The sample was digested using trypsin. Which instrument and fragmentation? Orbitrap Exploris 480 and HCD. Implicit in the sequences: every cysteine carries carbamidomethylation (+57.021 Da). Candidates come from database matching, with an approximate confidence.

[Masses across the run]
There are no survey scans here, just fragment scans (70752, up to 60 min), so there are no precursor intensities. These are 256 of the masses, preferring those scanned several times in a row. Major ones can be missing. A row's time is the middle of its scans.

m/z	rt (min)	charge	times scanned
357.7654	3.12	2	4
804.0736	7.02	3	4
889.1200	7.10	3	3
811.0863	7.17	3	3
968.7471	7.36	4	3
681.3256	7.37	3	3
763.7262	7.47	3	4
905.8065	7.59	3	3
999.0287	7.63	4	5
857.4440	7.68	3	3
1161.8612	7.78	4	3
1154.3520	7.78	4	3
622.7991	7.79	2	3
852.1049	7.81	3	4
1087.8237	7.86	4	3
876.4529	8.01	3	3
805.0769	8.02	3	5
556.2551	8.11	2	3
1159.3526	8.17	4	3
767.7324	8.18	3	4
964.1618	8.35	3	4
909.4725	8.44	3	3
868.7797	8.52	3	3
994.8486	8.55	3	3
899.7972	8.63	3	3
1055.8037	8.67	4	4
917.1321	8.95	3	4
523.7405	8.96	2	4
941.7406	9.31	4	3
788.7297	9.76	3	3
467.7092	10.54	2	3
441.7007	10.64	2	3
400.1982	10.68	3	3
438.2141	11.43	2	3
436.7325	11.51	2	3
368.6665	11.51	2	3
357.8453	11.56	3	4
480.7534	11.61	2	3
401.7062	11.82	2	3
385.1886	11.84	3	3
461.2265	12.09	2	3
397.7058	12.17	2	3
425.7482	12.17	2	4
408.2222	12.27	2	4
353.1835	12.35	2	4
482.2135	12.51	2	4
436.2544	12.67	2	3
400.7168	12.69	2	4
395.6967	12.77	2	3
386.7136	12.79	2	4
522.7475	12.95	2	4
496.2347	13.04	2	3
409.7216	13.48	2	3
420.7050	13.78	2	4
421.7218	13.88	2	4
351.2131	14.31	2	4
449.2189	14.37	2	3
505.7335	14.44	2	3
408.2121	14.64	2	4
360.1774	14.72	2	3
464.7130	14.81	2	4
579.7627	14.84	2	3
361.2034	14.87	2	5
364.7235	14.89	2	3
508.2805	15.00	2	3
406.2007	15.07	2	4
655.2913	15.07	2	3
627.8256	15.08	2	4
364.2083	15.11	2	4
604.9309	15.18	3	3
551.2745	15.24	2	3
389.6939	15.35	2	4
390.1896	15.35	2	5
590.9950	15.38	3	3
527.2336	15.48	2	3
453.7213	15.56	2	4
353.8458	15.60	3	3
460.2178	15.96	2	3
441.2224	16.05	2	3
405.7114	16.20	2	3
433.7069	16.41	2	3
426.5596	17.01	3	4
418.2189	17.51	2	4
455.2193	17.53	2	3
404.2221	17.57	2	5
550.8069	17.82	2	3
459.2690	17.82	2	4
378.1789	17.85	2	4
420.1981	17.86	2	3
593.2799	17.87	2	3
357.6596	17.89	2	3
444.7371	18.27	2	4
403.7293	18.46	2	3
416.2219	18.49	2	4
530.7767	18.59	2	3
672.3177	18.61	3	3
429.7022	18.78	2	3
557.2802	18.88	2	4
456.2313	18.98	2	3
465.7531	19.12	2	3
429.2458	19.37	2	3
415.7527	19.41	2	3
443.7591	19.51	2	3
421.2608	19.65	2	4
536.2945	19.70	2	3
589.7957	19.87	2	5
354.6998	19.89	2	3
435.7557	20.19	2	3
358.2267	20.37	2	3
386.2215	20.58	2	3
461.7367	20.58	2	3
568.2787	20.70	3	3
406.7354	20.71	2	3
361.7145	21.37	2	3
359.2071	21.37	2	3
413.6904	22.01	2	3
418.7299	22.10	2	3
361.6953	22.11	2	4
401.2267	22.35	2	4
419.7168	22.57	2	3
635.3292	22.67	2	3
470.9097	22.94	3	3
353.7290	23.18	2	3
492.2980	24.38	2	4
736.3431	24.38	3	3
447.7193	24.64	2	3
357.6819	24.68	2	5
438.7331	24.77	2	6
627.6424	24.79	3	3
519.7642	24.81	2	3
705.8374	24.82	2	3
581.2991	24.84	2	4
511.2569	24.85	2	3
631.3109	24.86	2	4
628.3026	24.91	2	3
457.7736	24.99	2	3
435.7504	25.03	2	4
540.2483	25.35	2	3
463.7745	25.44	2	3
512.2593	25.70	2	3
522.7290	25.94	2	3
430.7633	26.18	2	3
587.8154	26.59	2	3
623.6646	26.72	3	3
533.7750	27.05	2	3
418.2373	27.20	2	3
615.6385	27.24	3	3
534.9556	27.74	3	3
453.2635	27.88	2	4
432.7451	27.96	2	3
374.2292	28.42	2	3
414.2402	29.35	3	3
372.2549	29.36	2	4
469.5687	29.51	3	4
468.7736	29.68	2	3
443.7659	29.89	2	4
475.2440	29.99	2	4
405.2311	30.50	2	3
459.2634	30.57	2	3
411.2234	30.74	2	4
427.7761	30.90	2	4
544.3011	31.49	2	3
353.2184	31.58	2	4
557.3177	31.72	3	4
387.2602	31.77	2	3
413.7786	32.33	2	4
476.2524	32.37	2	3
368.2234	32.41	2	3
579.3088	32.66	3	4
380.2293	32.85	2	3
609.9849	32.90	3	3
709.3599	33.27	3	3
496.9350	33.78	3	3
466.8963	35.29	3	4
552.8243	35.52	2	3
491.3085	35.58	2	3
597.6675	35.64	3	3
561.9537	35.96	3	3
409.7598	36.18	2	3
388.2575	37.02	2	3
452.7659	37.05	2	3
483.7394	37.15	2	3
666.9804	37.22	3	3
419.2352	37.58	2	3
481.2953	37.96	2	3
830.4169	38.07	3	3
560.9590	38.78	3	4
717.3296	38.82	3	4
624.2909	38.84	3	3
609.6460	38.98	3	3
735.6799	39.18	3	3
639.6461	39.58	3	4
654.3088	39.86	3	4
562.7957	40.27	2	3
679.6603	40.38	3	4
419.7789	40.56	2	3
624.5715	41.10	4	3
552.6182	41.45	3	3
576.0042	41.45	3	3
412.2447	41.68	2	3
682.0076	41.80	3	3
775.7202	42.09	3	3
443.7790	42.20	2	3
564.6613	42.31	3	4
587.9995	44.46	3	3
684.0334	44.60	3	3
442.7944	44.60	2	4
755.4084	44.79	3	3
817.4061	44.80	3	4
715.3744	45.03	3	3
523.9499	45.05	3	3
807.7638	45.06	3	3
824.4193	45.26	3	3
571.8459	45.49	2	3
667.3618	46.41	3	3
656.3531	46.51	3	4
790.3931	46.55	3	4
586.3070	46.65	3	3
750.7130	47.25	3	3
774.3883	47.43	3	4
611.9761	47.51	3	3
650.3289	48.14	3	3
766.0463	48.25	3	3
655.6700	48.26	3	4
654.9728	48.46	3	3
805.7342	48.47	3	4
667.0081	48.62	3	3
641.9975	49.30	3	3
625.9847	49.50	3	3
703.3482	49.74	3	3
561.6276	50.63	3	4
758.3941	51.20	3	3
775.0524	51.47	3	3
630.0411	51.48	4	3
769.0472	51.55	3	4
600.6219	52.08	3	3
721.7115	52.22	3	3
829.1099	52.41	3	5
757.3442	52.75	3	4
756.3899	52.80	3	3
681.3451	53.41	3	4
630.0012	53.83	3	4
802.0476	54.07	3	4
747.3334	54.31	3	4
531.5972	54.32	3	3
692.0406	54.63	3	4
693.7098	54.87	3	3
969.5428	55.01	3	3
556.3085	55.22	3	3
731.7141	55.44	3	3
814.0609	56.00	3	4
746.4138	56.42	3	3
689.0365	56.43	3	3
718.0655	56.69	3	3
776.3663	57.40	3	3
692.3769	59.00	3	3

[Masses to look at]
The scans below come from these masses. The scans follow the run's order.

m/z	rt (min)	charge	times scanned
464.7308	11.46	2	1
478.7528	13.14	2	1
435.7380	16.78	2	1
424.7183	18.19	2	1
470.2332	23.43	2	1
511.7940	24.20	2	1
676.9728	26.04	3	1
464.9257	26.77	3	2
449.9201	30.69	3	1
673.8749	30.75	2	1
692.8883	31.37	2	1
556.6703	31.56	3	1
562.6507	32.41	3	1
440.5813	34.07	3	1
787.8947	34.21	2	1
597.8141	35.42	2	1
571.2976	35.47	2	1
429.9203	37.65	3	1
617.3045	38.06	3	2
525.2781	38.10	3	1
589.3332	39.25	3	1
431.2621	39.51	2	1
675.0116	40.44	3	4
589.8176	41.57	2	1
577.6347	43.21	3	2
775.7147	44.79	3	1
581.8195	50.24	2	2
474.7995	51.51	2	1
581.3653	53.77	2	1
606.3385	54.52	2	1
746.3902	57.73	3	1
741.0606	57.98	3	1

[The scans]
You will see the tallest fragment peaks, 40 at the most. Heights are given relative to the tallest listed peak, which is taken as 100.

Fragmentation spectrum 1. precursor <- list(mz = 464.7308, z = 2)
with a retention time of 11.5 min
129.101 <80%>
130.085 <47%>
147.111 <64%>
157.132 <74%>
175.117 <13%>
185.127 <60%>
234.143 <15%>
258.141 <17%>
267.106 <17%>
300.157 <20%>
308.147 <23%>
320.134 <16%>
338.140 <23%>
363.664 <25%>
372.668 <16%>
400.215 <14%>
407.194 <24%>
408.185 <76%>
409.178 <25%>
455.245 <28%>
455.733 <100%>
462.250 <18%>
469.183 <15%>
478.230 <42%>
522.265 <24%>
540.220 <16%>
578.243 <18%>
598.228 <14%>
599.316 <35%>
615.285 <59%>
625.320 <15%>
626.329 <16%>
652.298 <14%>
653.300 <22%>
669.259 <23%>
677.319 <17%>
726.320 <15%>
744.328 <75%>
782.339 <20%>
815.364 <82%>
Peptide call: LAEHAMEK
Match confidence: 0.99
Fragment ions:
129.101	y1-H2O
130.085	y1-NH3
147.111	y1
157.132	a2
185.127	b2
258.141	y2-H2O
267.106	EH internal
308.147	y5++
320.134	AEH-H2O internal
338.140	AEH internal
363.664	y6-H2O++
372.668	y6++
407.194	y3
408.185	y7++
409.178	AEHA internal
469.183	EHAM internal
478.230	y4
522.265	b5
615.285	y5
653.300	b6
726.320	y6-H2O
744.328	y6
782.339	b7
815.364	y7

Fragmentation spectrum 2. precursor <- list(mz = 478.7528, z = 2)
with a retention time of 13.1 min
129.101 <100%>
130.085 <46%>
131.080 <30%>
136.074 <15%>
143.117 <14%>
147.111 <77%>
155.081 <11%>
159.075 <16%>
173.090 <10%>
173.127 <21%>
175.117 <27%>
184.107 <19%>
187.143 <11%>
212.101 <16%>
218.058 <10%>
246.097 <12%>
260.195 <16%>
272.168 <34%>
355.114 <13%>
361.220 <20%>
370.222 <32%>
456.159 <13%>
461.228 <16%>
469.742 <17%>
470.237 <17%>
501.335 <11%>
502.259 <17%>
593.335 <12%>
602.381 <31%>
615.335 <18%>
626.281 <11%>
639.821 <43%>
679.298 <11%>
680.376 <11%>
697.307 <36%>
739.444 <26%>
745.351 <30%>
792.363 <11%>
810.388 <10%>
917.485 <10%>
Peptide call: GCHTVAALK
Match confidence: 0.99
Fragment ions:
129.101	y1-H2O
130.085	y1-NH3
147.111	y1
218.058	b2
260.195	y2
355.114	b3
361.220	y7-H2O++
370.222	y7++
456.159	b4
469.742	precursor-H2O++
470.237	precursor-NH3++
501.335	y5
602.381	y6
679.298	b7-H2O
697.307	b7
739.444	y7
792.363	b8-H2O
810.388	b8

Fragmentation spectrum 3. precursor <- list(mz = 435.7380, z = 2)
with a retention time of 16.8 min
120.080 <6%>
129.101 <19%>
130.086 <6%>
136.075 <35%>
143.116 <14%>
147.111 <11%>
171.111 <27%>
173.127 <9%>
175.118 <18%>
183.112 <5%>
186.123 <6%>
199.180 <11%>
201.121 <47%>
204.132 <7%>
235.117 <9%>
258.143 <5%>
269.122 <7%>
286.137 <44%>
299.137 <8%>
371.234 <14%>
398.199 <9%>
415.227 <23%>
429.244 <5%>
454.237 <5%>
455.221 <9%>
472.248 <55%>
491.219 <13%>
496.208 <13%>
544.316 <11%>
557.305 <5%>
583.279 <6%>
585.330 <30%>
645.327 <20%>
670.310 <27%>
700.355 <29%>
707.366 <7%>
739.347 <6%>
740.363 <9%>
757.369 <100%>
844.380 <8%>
Peptide call: LGDLGPNGK
Match confidence: 0.99
Fragment ions:
129.101	y1-H2O
130.086	y1-NH3
143.116	a2
147.111	y1
171.111	b2
186.123	y2-H2O
204.132	y2
258.143	a3
269.122	GPN internal
286.137	b3
398.199	y4-NH3
415.227	y4
455.221	y5-NH3
472.248	y5
585.330	y6
700.355	y7

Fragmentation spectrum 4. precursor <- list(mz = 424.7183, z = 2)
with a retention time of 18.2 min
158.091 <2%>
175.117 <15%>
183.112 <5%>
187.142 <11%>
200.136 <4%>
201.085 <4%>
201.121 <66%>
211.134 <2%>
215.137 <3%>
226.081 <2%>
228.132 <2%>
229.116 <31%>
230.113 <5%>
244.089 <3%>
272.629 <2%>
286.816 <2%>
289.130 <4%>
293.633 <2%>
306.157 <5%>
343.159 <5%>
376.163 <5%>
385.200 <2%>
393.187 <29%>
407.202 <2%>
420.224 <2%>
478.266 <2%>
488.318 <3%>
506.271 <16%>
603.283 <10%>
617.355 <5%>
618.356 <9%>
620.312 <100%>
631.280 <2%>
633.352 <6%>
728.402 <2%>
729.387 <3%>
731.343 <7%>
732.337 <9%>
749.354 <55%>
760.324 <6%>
Peptide call: VENLSMR
Match confidence: 0.99
Fragment ions:
158.091	y1-NH3
175.117	y1
200.136	NL-CO internal
201.121	a2
226.081	EN-H2O internal
228.132	NL internal
229.116	b2
244.089	EN internal
289.130	y2-NH3
306.157	y2
343.159	b3
376.163	y3-NH3
393.187	y3
506.271	y4
603.283	y5-NH3
620.312	y5
731.343	y6-H2O
749.354	y6

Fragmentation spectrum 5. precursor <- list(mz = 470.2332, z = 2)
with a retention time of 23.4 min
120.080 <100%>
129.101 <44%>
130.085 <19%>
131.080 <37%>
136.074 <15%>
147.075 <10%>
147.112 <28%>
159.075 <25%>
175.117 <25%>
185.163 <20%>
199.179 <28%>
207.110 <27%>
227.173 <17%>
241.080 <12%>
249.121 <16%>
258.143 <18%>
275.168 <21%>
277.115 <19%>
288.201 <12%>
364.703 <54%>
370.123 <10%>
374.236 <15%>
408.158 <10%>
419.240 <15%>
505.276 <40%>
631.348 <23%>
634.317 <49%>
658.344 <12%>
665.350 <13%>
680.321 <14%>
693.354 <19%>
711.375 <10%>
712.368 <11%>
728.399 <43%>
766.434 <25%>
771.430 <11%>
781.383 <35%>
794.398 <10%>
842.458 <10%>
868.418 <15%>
Peptide call: ASFEMVQK
Match confidence: 0.99
Fragment ions:
120.080	imm. F
129.101	y1-H2O
130.085	y1-NH3
131.080	a2
147.112	y1
159.075	b2
249.121	FE-CO internal
258.143	y2-NH3
275.168	y2
277.115	FE internal
374.236	y3
408.158	FEM internal
505.276	y4
634.317	y5
781.383	y6
868.418	y7

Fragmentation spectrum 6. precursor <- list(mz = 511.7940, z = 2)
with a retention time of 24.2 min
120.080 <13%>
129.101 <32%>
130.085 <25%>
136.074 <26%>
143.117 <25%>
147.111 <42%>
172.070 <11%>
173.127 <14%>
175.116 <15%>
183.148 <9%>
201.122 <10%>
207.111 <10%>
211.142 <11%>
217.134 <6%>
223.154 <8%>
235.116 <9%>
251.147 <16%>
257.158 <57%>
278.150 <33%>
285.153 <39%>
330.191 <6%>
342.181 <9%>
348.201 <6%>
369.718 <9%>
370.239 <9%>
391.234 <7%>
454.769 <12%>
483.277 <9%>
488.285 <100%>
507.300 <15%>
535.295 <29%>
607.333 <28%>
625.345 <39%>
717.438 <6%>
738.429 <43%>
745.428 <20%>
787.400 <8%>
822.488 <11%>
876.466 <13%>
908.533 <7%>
Peptide call: GGGIIHPIMK
Match confidence: 0.99
Fragment ions:
129.101	y1-H2O
130.085	y1-NH3
147.111	y1
172.070	b3
183.148	PI-CO internal
211.142	PI internal
223.154	IH-CO internal
235.116	HP internal
251.147	IH internal
257.158	a4
278.150	y2
285.153	b4
342.181	PIM internal
348.201	IHP internal
369.718	y6++
391.234	y3
454.769	y8++
483.277	y9++
488.285	y4
507.300	a6
535.295	b6
625.345	y5
717.438	a8
738.429	y6
745.428	b8
876.466	b9
908.533	y8

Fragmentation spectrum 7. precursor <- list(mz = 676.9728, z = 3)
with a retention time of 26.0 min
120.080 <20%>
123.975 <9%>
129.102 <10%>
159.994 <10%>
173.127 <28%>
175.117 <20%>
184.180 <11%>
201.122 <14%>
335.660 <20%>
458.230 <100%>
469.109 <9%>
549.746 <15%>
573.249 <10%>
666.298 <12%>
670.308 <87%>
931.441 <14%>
Peptide call: TVDHMKDEAANFPDPADR
Match confidence: 0.90
Fragment ions:
120.080	imm. F
173.127	a2
175.117	y1
201.122	b2
335.660	y6++
458.230	y4
549.746	b10++
573.249	y5
670.308	y6

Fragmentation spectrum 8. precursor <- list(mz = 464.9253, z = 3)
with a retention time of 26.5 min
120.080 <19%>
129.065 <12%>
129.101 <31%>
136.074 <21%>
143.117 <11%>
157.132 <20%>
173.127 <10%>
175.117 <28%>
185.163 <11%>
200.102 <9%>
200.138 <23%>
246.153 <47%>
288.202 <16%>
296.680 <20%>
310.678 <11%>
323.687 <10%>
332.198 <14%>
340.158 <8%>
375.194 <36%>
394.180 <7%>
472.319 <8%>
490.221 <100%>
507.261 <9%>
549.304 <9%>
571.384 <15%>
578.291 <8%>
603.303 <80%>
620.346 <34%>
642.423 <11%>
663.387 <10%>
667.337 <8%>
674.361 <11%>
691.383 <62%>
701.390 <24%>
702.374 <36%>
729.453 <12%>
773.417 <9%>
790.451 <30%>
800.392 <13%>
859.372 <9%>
Peptide call: ALLHNAAVIDEAR
Match confidence: 0.99
Fragment ions:
157.132	a2
175.117	y1
246.153	y2
310.678	b6++
375.194	y3
394.180	HNAA internal
490.221	y4
549.304	b5
603.303	y5
620.346	b6
663.387	a7
674.361	b7-NH3
691.383	b7
702.374	y6
773.417	y7
790.451	b8

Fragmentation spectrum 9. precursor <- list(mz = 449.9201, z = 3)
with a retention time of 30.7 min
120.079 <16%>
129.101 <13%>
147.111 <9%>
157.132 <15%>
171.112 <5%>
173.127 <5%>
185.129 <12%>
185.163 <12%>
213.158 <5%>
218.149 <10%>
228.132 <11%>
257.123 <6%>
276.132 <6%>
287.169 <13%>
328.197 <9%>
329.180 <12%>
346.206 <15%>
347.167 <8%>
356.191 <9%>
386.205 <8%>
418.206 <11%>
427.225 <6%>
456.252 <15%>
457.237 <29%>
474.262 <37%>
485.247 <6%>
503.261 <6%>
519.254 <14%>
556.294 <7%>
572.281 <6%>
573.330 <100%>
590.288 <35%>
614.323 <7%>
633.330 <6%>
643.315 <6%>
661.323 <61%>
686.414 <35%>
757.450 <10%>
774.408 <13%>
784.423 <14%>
Peptide call: DKAGFAAIVQQAK picked at isotope +1
Match confidence: 0.99
Fragment ions:
120.079	imm. F
129.101	y1-H2O
147.111	y1
157.132	AI-CO internal
185.129	AI internal
185.163	IV-CO internal
213.158	IV internal
218.149	y2
228.132	VQ internal
257.123	QQ internal
276.132	AGF internal
287.169	y5++
328.197	y3-H2O
329.180	y3-NH3
346.206	y3
347.167	AGFA internal
356.191	VQQ internal
427.225	VQQA internal
456.252	y4-H2O
457.237	y4-NH3
474.262	y4
519.254	b5
556.294	b11-H2O++
572.281	b6-H2O
573.330	y5
590.288	b6
633.330	a7
643.315	b7-H2O
661.323	b7
686.414	y6
757.450	y7
774.408	b8

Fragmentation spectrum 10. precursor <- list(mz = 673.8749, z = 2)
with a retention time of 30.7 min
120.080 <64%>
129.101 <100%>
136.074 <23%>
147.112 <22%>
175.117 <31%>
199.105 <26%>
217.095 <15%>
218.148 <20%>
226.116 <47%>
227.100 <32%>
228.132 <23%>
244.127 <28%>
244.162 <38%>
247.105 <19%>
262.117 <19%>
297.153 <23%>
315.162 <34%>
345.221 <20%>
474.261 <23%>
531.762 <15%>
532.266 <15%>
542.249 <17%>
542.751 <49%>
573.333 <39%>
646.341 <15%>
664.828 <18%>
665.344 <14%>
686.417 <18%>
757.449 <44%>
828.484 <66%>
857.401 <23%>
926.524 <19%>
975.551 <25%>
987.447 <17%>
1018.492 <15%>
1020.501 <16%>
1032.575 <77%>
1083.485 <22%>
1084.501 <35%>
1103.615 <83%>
Peptide call: DKAGFAAIVQQAK
Match confidence: 0.99
Fragment ions:
120.080	imm. F
129.101	y1-H2O
147.112	y1
218.148	y2
226.116	b2-H2O
227.100	b2-NH3
228.132	VQ internal
244.127	b2
297.153	b3-H2O
315.162	b3
474.261	y4
573.333	y5
665.344	precursor-NH3++
686.417	y6
757.449	y7
828.484	y8
975.551	y9
1032.575	y10
1103.615	y11

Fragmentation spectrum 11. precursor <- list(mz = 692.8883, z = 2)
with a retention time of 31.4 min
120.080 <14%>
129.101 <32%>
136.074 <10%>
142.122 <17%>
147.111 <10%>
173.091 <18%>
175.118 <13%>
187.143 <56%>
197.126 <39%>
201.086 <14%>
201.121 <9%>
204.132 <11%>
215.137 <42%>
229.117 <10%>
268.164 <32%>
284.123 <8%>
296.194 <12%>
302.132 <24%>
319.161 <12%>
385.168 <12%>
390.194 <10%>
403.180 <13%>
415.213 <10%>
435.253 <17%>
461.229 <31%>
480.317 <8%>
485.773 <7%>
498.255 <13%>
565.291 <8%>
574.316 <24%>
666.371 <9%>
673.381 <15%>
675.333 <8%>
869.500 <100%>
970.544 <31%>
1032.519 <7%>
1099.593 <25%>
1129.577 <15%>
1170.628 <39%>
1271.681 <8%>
Peptide call: ITAETPVVIAADGK
Match confidence: 0.99
Fragment ions:
129.101	y1-H2O
147.111	y1
173.091	TA internal
187.143	a2
197.126	b2-H2O
201.086	AE internal
204.132	y2
215.137	b2
268.164	b3-H2O
296.194	PVV internal
302.132	y3-NH3
319.161	y3
390.194	y4
403.180	TAET internal
415.213	b4
435.253	y9++
461.229	y5
480.317	PVVIA internal
485.773	y10++
498.255	b5-H2O
574.316	y6
673.381	y7
869.500	y9
970.544	y10
1099.593	y11
1170.628	y12
1271.681	y13

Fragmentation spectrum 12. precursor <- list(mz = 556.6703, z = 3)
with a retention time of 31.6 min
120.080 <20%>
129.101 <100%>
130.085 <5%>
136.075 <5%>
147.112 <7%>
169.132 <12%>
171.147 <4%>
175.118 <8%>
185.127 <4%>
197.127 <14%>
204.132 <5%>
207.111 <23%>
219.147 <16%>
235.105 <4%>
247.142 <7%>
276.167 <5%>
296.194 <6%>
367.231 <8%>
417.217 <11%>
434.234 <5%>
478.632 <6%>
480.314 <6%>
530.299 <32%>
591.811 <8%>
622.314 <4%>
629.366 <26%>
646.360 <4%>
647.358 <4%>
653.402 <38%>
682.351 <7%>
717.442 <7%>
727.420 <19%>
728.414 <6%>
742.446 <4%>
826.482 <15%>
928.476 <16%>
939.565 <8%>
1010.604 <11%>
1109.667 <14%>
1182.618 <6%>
Peptide call: SFKPVVALVGRPNVGK
Match confidence: 0.99
Fragment ions:
120.080	imm. F
129.101	y1-H2O
130.085	y1-NH3
147.112	y1
204.132	y2
207.111	a2
235.105	b2
296.194	PVV internal
367.231	PVVA internal
478.632	y14+++
480.314	PVVAL internal
653.402	y13++
717.442	y14++
727.420	y7
826.482	y8
939.565	y9
1010.604	y10
1109.667	y11

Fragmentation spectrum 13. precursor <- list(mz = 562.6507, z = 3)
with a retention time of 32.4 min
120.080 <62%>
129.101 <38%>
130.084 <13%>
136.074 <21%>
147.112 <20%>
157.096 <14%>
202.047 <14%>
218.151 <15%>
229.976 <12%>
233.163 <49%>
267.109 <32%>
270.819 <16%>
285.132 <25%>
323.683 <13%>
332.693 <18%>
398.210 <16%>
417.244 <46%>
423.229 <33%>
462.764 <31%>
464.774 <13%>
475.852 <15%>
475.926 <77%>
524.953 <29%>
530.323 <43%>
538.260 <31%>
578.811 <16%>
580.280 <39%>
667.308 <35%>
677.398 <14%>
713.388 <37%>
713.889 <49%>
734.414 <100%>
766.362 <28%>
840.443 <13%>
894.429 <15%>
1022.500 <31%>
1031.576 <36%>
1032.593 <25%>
Peptide call: IFHEKPSIGFLAQAK
Match confidence: 0.99
Fragment ions:
120.080	imm. F
129.101	y1-H2O
130.084	y1-NH3
147.112	y1
218.151	y2
233.163	a2
398.210	b3
417.244	y4
524.953	y14+++
530.323	y5
578.811	b10++
677.398	y6
713.388	y13++
713.889	y13++ isotope
734.414	y7
1031.576	y10

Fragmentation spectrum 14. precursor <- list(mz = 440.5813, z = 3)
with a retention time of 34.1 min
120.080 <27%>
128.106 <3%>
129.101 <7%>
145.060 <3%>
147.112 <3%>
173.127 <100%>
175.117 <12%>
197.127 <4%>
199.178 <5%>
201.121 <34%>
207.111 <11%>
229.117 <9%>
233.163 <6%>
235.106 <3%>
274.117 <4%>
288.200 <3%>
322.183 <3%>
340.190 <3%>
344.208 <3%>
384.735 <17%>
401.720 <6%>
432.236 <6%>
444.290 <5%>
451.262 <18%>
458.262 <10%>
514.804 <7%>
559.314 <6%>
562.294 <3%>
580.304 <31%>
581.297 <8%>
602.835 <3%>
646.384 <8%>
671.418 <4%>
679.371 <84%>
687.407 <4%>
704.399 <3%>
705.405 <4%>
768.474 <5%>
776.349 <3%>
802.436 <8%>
Peptide call: GSFLIDKDGVVR(me)
Match confidence: 0.45
Runners-up: GSFLIDKD(me)GVVR (0.30)
Fragment ions for the first candidate:
120.080	imm. F
145.060	b2
274.117	b3-H2O
288.200	y2
344.208	y6++
401.720	y7++
444.290	y4
458.262	y8++
514.804	y9++
559.314	y5
687.407	y6
802.436	y7

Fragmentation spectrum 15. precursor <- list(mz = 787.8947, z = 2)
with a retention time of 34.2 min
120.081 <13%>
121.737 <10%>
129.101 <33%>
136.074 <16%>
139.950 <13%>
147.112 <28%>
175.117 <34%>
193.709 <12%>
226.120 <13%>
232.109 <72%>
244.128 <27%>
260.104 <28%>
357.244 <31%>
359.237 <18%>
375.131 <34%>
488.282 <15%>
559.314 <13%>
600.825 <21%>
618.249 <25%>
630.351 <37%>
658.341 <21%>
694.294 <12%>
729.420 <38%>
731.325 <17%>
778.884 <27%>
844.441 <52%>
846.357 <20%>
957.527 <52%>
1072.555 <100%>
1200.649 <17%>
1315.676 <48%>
Peptide call: CVDKDIDVAAEALR
Match confidence: 0.99
Fragment ions:
175.117	y1
232.109	a2
244.128	DK internal
260.104	b2
359.237	y3
375.131	b3
488.282	y4
559.314	y5
600.825	y11++
618.249	b5
630.351	y6
658.341	y12++
729.420	y7
731.325	b6
778.884	precursor-H2O++
844.441	y8
846.357	b7
957.527	y9
1072.555	y10
1200.649	y11
1315.676	y12

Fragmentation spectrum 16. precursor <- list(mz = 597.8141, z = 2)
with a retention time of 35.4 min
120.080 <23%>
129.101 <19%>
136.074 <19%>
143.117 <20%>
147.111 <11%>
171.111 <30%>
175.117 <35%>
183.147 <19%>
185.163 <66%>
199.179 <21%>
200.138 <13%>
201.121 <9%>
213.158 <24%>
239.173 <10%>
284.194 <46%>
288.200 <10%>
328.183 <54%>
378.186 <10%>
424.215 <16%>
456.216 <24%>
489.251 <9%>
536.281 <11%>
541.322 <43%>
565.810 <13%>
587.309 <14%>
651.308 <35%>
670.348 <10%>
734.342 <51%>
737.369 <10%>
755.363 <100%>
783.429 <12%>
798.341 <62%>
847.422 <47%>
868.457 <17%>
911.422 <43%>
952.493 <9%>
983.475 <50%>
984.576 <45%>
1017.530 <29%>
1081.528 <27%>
Peptide call: IGLLM(ox)DM(ox)TLR
Match confidence: 0.99
Fragment ions:
143.117	a2
171.111	b2
175.117	y1
284.194	b3
288.200	y2
424.215	y7-CH4SO++
456.216	y7++
536.281	y4
565.810	precursor-CH4SO++
587.309	y5-CH4SO
651.308	y5
734.342	y6-CH4SO
798.341	y6
847.422	y7-CH4SO
911.422	y7
1017.530	y9-CH4SO
1081.528	y9

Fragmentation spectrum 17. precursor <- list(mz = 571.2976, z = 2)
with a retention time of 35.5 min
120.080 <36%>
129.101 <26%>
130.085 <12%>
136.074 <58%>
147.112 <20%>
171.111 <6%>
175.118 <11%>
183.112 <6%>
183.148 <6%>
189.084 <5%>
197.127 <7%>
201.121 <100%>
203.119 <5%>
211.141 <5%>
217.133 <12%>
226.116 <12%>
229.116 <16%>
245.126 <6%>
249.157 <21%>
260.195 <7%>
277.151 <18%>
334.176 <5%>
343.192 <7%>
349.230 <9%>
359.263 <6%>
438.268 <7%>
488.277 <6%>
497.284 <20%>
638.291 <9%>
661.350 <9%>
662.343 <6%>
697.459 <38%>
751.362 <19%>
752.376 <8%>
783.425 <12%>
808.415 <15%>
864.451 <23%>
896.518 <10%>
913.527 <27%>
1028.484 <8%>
Peptide call: no confident match

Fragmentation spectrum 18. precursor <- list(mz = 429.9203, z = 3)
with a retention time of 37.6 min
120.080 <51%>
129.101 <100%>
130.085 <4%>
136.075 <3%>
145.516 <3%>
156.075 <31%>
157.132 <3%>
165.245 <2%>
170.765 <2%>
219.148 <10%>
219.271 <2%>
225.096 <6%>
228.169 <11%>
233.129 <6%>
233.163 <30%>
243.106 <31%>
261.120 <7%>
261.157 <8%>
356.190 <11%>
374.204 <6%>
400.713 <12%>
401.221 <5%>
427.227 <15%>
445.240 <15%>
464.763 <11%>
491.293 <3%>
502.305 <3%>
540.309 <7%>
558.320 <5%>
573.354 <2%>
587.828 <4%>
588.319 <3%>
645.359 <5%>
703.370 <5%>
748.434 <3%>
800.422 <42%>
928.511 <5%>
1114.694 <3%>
Peptide call: LFVKPYLAISH
Match confidence: 0.99
Fragment ions:
120.080	imm. F
136.075	imm. Y
156.075	y1
225.096	y2-H2O
228.169	VK internal
233.163	a2
243.106	y2
261.120	PY internal
261.157	b2
356.190	y3
374.204	PYL internal
400.713	y7++
427.227	y4
445.240	PYLA internal
464.763	y8++
540.309	y5
558.320	b10-NH3++
587.828	y10++
703.370	y6
748.434	b6
800.422	y7
928.511	y8

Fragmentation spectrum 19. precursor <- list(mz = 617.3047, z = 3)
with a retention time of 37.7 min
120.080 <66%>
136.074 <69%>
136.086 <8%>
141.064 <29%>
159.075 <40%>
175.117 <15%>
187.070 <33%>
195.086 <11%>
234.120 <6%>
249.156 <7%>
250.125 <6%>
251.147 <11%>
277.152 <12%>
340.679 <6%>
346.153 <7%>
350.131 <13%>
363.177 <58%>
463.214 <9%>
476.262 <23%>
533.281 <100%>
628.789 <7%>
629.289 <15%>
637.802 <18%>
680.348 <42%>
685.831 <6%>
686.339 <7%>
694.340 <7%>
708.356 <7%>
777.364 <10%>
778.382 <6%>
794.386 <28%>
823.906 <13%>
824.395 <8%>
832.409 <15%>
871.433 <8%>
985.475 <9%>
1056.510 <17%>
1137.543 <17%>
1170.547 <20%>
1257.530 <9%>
Peptide call: GEYLIHGTNANFGIGMR
Match confidence: 0.99
Fragment ions:
120.080	imm. F
136.074	imm. Y
159.075	a2
175.117	y1
187.070	b2
195.086	HG internal
249.156	YL-CO internal
251.147	IH internal
277.152	YL internal
340.679	y6++
346.153	y3-NH3
350.131	b3
363.177	y3
463.214	b4
476.262	y4
533.281	y5
628.789	y12-H2O++
629.289	y12-NH3++
637.802	y12++
680.348	y6
685.831	y13-NH3++
694.340	y13++
777.364	y7-NH3
794.386	y7
823.906	y15-NH3++
832.409	y15++
871.433	b8
985.475	b9
1056.510	b10
1137.543	y11
1170.547	b11

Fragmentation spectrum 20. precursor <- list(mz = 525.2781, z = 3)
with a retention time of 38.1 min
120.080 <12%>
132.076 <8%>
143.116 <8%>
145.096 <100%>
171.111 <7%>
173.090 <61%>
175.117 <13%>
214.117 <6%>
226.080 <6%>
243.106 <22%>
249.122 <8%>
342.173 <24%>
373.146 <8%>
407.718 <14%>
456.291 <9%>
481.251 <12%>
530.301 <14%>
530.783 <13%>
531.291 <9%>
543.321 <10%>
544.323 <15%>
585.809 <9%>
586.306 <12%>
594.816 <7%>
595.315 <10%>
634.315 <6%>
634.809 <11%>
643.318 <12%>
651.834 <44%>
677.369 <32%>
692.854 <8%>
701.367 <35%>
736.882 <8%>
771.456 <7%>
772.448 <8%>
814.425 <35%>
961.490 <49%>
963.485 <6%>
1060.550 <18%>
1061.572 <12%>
Peptide call: TAVNQVFHFNIQR
Match confidence: 0.99
Fragment ions:
120.080	imm. F
143.116	AV-CO internal
145.096	a2
171.111	AV internal
173.090	b2
175.117	y1
214.117	VN internal
243.106	NQ internal
342.173	VNQ internal
407.718	y6++
481.251	y7++
530.301	y4
530.783	y8++
586.306	y9-NH3++
594.816	y9++
595.315	b6-H2O
643.318	y10-NH3++
651.834	y10++
677.369	y5
692.854	y11-NH3++
701.367	y11++
736.882	y12++
814.425	y6
961.490	y7
1060.550	y8

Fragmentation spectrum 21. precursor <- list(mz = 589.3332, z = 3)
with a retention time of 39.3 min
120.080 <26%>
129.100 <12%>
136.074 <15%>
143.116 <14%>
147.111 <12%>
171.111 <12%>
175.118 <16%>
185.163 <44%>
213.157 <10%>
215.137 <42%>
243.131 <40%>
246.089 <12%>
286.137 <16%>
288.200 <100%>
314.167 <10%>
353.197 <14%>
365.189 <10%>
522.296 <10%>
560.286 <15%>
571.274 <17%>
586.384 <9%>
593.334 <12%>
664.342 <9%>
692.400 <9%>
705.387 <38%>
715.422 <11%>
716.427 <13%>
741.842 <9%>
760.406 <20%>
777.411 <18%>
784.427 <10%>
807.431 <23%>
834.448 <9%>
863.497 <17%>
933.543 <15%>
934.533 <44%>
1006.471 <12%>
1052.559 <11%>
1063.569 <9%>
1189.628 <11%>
Peptide call: VINIHHSFLPSFVGAK
Match confidence: 0.80
Fragment ions:
120.080	imm. F
129.100	y1-H2O
147.111	y1
185.163	a2
213.157	b2
353.197	y7++
365.189	NIH internal
705.387	y7
777.411	y14++
1052.559	y10
1189.628	y11

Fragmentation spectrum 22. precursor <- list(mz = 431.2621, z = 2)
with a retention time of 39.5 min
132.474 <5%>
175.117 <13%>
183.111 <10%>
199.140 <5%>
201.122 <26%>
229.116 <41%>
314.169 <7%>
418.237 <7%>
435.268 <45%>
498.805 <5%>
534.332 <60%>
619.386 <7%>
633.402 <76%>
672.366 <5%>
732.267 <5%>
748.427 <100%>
Peptide call: IDVVFIR
Match confidence: 0.99
Fragment ions:
175.117	y1
199.140	VV internal
201.122	a2
229.116	b2
314.169	DVV internal
418.237	y3-NH3
435.268	y3
534.332	y4
633.402	y5
748.427	y6

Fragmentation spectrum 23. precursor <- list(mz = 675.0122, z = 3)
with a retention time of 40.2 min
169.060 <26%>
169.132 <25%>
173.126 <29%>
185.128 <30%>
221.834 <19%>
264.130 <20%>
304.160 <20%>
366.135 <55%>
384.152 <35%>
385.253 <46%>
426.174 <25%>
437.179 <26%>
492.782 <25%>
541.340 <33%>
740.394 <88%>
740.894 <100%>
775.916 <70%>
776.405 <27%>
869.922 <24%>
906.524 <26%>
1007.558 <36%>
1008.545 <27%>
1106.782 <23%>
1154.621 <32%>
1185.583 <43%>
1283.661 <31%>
Peptide call: EGGTGAAPVEFTDHIGVPLR
Match confidence: 0.90
Fragment ions:
169.060	b2-H2O
384.152	b5-H2O
385.253	y3
541.340	y5
740.394	y13++
740.894	y13++ isotope
775.916	y14++
906.524	y8
1007.558	y9
1154.621	y10
1283.661	y11

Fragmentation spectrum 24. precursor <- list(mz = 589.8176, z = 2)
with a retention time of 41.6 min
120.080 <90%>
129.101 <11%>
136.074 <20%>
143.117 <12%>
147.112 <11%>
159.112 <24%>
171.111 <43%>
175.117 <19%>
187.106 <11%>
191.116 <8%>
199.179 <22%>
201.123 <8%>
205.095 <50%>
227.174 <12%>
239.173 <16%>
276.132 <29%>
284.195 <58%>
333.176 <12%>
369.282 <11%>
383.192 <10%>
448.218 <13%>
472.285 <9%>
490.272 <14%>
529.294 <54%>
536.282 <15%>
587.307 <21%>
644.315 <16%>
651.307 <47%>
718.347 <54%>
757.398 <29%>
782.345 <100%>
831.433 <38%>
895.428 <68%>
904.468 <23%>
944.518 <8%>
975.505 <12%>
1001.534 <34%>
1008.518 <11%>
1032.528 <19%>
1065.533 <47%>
Compared with scan 16, this peptide measures about 15.99 Da lighter. Shared peaks include that scan's b2, b3, y1, y4 and y5. Shifted by that mass, divided by the ion's charge: that scan's y6 to 782.345, y7 to 895.428, y7++ to 448.218, y9 to 1065.533.
Peptide call: IGLLMDM(ox)TLR
Match confidence: 0.99
Fragment ions:
143.117	a2
171.111	b2
175.117	y1
284.195	b3
448.218	y7++
472.285	y4-CH4SO
536.282	y4
587.307	y5-CH4SO
651.307	y5
718.347	y6-CH4SO
782.345	y6
831.433	y7-CH4SO
895.428	y7
944.518	y8-CH4SO
1001.534	y9-CH4SO
1008.518	y8
1065.533	y9

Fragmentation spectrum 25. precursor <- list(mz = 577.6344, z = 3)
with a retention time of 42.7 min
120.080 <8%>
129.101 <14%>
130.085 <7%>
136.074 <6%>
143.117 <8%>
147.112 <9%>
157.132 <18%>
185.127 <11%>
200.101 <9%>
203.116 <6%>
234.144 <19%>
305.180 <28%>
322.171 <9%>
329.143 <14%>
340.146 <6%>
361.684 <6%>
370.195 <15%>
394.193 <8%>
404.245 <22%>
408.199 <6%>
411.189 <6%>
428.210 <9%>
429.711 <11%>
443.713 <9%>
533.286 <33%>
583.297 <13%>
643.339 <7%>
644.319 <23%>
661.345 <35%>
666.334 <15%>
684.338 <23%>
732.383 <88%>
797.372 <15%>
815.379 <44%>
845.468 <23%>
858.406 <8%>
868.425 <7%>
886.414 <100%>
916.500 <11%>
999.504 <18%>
Peptide call: AGIHGFTMALAQEVASK
Match confidence: 0.99
Fragment ions:
120.080	imm. F
129.101	y1-H2O
130.085	y1-NH3
147.112	y1
157.132	AL-CO internal
185.127	AL internal
200.101	AQ internal
234.144	y2
305.180	y3
322.171	y6-H2O++
329.143	AQE internal
404.245	y4
408.199	b8++
428.210	AQEV internal
443.713	b9++
533.286	y5
583.297	b6
643.339	y6-H2O
644.319	y6-NH3
661.345	y6
666.334	b7-H2O
684.338	b7
732.383	y7
797.372	b8-H2O
815.379	b8
845.468	y8
868.425	b9-H2O
886.414	b9
916.500	y9
999.504	b10

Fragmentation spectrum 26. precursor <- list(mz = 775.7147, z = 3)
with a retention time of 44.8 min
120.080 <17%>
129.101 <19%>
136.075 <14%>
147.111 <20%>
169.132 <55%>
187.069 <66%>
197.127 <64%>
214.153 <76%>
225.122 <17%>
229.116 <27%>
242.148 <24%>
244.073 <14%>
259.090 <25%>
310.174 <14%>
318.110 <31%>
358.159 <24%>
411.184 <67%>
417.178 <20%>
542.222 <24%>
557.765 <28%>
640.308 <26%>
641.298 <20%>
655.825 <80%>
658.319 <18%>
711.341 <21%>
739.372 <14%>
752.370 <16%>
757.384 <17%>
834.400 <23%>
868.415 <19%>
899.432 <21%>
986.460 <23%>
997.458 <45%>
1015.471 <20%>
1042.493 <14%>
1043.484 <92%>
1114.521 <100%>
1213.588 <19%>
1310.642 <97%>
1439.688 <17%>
Peptide call: QLGEMVVEEPVAGSFSHFAYK
Match confidence: 0.99
Fragment ions:
120.080	imm. F
129.101	y1-H2O
136.075	imm. Y
147.111	y1
169.132	PV-CO internal
187.069	GE internal
197.127	PV internal
214.153	a2
225.122	b2-NH3
229.116	VE internal
242.148	b2
259.090	EE internal
310.174	y2
318.110	GEM internal
358.159	VEE internal
411.184	b4-NH3
417.178	GEMV internal
542.222	b5-NH3
557.765	y10++
640.308	b6-H2O
641.298	b6-NH3
655.825	y12++
658.319	b6
711.341	y13-H2O++
739.372	b7-H2O
752.370	y6
757.384	b7
834.400	y15++
868.415	b8-H2O
899.432	y7
986.460	y8
997.458	b9-H2O
1015.471	b9
1042.493	y19++
1043.484	y9
1114.521	y10
1213.588	y11
1310.642	y12
1439.688	y13

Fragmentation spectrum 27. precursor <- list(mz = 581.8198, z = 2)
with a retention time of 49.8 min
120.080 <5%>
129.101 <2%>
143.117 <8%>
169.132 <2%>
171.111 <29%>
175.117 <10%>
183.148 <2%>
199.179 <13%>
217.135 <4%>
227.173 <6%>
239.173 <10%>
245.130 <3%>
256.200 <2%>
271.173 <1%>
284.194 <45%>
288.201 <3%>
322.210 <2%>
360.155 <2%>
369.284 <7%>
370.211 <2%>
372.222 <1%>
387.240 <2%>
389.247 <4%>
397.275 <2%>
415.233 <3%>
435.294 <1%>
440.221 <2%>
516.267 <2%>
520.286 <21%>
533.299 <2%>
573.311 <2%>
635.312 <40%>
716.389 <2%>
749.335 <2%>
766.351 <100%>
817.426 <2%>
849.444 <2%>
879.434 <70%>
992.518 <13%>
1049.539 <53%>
Compared with scan 24, the neutral mass is about 16.00 Da lighter. The peaks in common include scan 24's b2, b3 and y1. Moved by the same mass, divided by the ion's charge: scan 24's y4 to 520.286, y5 to 635.312, y6 to 766.351, y7 to 879.434, y7++ to 440.221.
Peptide call: IGLLMDMTLR
Match confidence: 0.99
Fragment ions:
143.117	a2
171.111	b2
175.117	y1
199.179	LL-CO internal
217.135	LM-CO internal
227.173	LL internal
245.130	LM internal
256.200	a3
271.173	y2-NH3
284.194	b3
288.201	y2
360.155	LMD internal
369.284	a4
372.222	y3-NH3
389.247	y3
397.275	b4
415.233	GLLM internal
440.221	y7++
516.267	y9-H2O++
520.286	y4
635.312	y5
766.351	y6
879.434	y7
992.518	y8
1049.539	y9

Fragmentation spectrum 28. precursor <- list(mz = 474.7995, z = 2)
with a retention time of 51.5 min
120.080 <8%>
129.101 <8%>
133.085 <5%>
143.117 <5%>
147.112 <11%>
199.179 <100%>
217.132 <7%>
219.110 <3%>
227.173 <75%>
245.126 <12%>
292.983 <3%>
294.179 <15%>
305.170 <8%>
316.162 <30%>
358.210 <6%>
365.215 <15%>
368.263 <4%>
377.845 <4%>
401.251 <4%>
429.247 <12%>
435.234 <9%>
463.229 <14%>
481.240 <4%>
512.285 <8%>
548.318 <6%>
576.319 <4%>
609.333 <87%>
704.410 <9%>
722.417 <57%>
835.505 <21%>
Peptide call: ILLPFAFK
Match confidence: 0.99
Fragment ions:
120.080	imm. F
129.101	y1-H2O
147.112	y1
199.179	a2
217.132	PF-CO internal
219.110	FA internal
227.173	b2
245.126	PF internal
294.179	y2
305.170	y5++
316.162	PFA internal
358.210	LPF internal
365.215	y3
429.247	LPFA internal
463.229	PFAF internal
512.285	y4
609.333	y5
722.417	y6
835.505	y7

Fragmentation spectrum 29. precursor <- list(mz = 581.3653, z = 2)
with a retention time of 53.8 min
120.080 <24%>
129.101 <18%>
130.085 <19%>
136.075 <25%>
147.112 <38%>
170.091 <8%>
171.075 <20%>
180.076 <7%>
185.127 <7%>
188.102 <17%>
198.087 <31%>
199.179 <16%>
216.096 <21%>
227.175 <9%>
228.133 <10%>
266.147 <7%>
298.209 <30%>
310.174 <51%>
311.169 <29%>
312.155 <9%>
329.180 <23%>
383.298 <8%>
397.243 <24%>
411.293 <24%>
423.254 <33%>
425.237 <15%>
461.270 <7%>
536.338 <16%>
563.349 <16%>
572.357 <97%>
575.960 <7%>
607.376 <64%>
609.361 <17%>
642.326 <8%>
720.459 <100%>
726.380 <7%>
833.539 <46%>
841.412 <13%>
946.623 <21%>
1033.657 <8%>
Peptide call: QSLILAILYK
Match confidence: 0.99
Fragment ions:
129.101	y1-H2O
130.085	y1-NH3
136.075	imm. Y
147.112	y1
185.127	LA internal
188.102	a2
198.087	b2-H2O
199.179	LI-CO internal
216.096	b2
227.175	LI internal
298.209	ILA internal
310.174	y2
311.169	b3-H2O
312.155	b3-NH3
329.180	b3
411.293	LILA internal
423.254	y3
425.237	b4-NH3
461.270	AILY internal
536.338	y4
572.357	precursor-H2O++
607.376	y5
609.361	b6-NH3
720.459	y6
833.539	y7
946.623	y8
1033.657	y9

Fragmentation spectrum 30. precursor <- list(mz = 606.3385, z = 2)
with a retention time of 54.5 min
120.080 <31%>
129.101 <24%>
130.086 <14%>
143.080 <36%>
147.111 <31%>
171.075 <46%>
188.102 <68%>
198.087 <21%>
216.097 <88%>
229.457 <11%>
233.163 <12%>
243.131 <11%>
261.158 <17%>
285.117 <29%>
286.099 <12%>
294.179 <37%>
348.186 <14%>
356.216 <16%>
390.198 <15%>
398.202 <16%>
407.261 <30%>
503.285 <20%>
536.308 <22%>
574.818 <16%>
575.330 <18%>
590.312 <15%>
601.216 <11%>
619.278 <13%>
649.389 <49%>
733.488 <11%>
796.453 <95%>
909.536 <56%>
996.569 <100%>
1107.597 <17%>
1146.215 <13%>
Peptide call: NTSLFIELFK
Match confidence: 0.99
Fragment ions:
120.080	imm. F
129.101	y1-H2O
130.086	y1-NH3
147.111	y1
188.102	a2
198.087	b2-H2O
216.097	b2
233.163	LF-CO internal
243.131	IE internal
261.158	LF internal
285.117	b3-H2O
286.099	b3-NH3
294.179	y2
348.186	SLF internal
356.216	IEL internal
390.198	FIE internal
398.202	b4-H2O
407.261	y3
503.285	LFIE internal
536.308	y4
649.389	y5
796.453	y6
909.536	y7
996.569	y8

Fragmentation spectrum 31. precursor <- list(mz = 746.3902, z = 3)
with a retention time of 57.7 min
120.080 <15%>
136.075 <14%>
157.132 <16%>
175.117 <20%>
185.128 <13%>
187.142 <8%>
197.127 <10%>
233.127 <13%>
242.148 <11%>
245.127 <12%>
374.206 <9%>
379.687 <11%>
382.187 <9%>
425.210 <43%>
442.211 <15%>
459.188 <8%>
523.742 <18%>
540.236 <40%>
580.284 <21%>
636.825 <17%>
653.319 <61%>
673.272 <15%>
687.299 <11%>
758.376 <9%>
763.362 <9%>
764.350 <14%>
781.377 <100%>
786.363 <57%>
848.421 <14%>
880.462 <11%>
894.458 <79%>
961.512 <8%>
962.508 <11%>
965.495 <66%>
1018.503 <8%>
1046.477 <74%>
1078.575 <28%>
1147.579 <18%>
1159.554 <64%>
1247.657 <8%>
Peptide call: LPDVM(ox)DVPYLLAIQLDSYR
Match confidence: 0.98
Fragment ions:
136.075	imm. Y
157.132	LA-CO internal
175.117	y1
185.128	LA internal
197.127	VP internal
242.148	IQ internal
374.206	PYL internal
382.187	y6-H2O++
425.210	y3
459.188	PDVM(ox) internal
540.236	y4
653.319	y5
687.299	b6
763.362	y6-H2O
764.350	y6-NH3
781.377	y6
786.363	b7
894.458	y7
965.495	y8
1046.477	b9
1078.575	y9
1159.554	b10

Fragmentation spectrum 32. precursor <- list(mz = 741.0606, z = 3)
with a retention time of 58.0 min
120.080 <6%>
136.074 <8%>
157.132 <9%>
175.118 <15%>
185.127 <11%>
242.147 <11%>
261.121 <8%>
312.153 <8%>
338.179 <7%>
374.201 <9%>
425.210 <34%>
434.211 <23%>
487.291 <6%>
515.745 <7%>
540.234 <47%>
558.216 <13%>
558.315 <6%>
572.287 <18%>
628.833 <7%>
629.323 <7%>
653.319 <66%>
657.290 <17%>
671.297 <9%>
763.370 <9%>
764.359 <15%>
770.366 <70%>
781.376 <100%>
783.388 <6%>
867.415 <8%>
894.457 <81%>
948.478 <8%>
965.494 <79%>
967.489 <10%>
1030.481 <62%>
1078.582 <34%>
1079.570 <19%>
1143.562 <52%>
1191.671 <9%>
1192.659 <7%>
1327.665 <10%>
Compared with scan 31, this peptide measures about 15.99 Da lighter. Recurring here: that scan's y1, y3, y4, y5, y6, y7, y8 and y9. Shifted by that mass: that scan's b6 to 671.297, b7 to 770.366, b9 to 1030.481, b10 to 1143.562.
Peptide call: LPDVMDVPYLLAIQLDSYR
Match confidence: 0.98
Fragment ions:
136.074	imm. Y
157.132	LA-CO internal
175.118	y1
185.127	LA internal
242.147	IQ internal
261.121	PY internal
312.153	PDV internal
338.179	y2
374.201	PYL internal
425.210	y3
540.234	y4
558.216	PDVMD internal
653.319	y5
671.297	b6
763.370	y6-H2O
770.366	b7
781.376	y6
867.415	b8
894.457	y7
948.478	y8-NH3
965.494	y8
1030.481	b9
1078.582	y9
1143.562	b10
1191.671	y10

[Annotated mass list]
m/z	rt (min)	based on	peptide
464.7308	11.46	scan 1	LAEHAMEK
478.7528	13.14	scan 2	GCHTVAALK
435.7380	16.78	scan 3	LGDLGPNGK
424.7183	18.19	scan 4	VENLSMR
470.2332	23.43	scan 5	ASFEMVQK
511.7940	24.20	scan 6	GGGIIHPIMK
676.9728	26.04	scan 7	TVDHMKDEAANFPDPADR
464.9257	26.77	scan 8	ALLHNAAVIDEAR
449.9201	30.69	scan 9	DKAGFAAIVQQAK picked at isotope +1
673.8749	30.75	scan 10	DKAGFAAIVQQAK
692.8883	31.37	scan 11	ITAETPVVIAADGK
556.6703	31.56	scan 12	SFKPVVALVGRPNVGK
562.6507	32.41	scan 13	IFHEKPSIGFLAQAK
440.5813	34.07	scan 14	GSFLIDKDGVVR(me) (only a guess)
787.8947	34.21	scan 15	CVDKDIDVAAEALR
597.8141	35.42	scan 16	IGLLM(ox)DM(ox)TLR
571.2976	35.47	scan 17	unlabelled
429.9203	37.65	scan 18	LFVKPYLAISH
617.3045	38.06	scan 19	GEYLIHGTNANFGIGMR
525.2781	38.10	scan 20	TAVNQVFHFNIQR
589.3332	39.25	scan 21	VINIHHSFLPSFVGAK (uncertain)
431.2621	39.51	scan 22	IDVVFIR
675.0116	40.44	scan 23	EGGTGAAPVEFTDHIGVPLR
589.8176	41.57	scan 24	IGLLMDM(ox)TLR
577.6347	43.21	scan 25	AGIHGFTMALAQEVASK
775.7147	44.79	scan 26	QLGEMVVEEPVAGSFSHFAYK
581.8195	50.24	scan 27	IGLLMDMTLR
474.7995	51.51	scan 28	ILLPFAFK
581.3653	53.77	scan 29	QSLILAILYK
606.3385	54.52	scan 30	NTSLFIELFK
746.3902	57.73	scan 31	LPDVM(ox)DVPYLLAIQLDSYR
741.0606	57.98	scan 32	LPDVMDVPYLLAIQLDSYR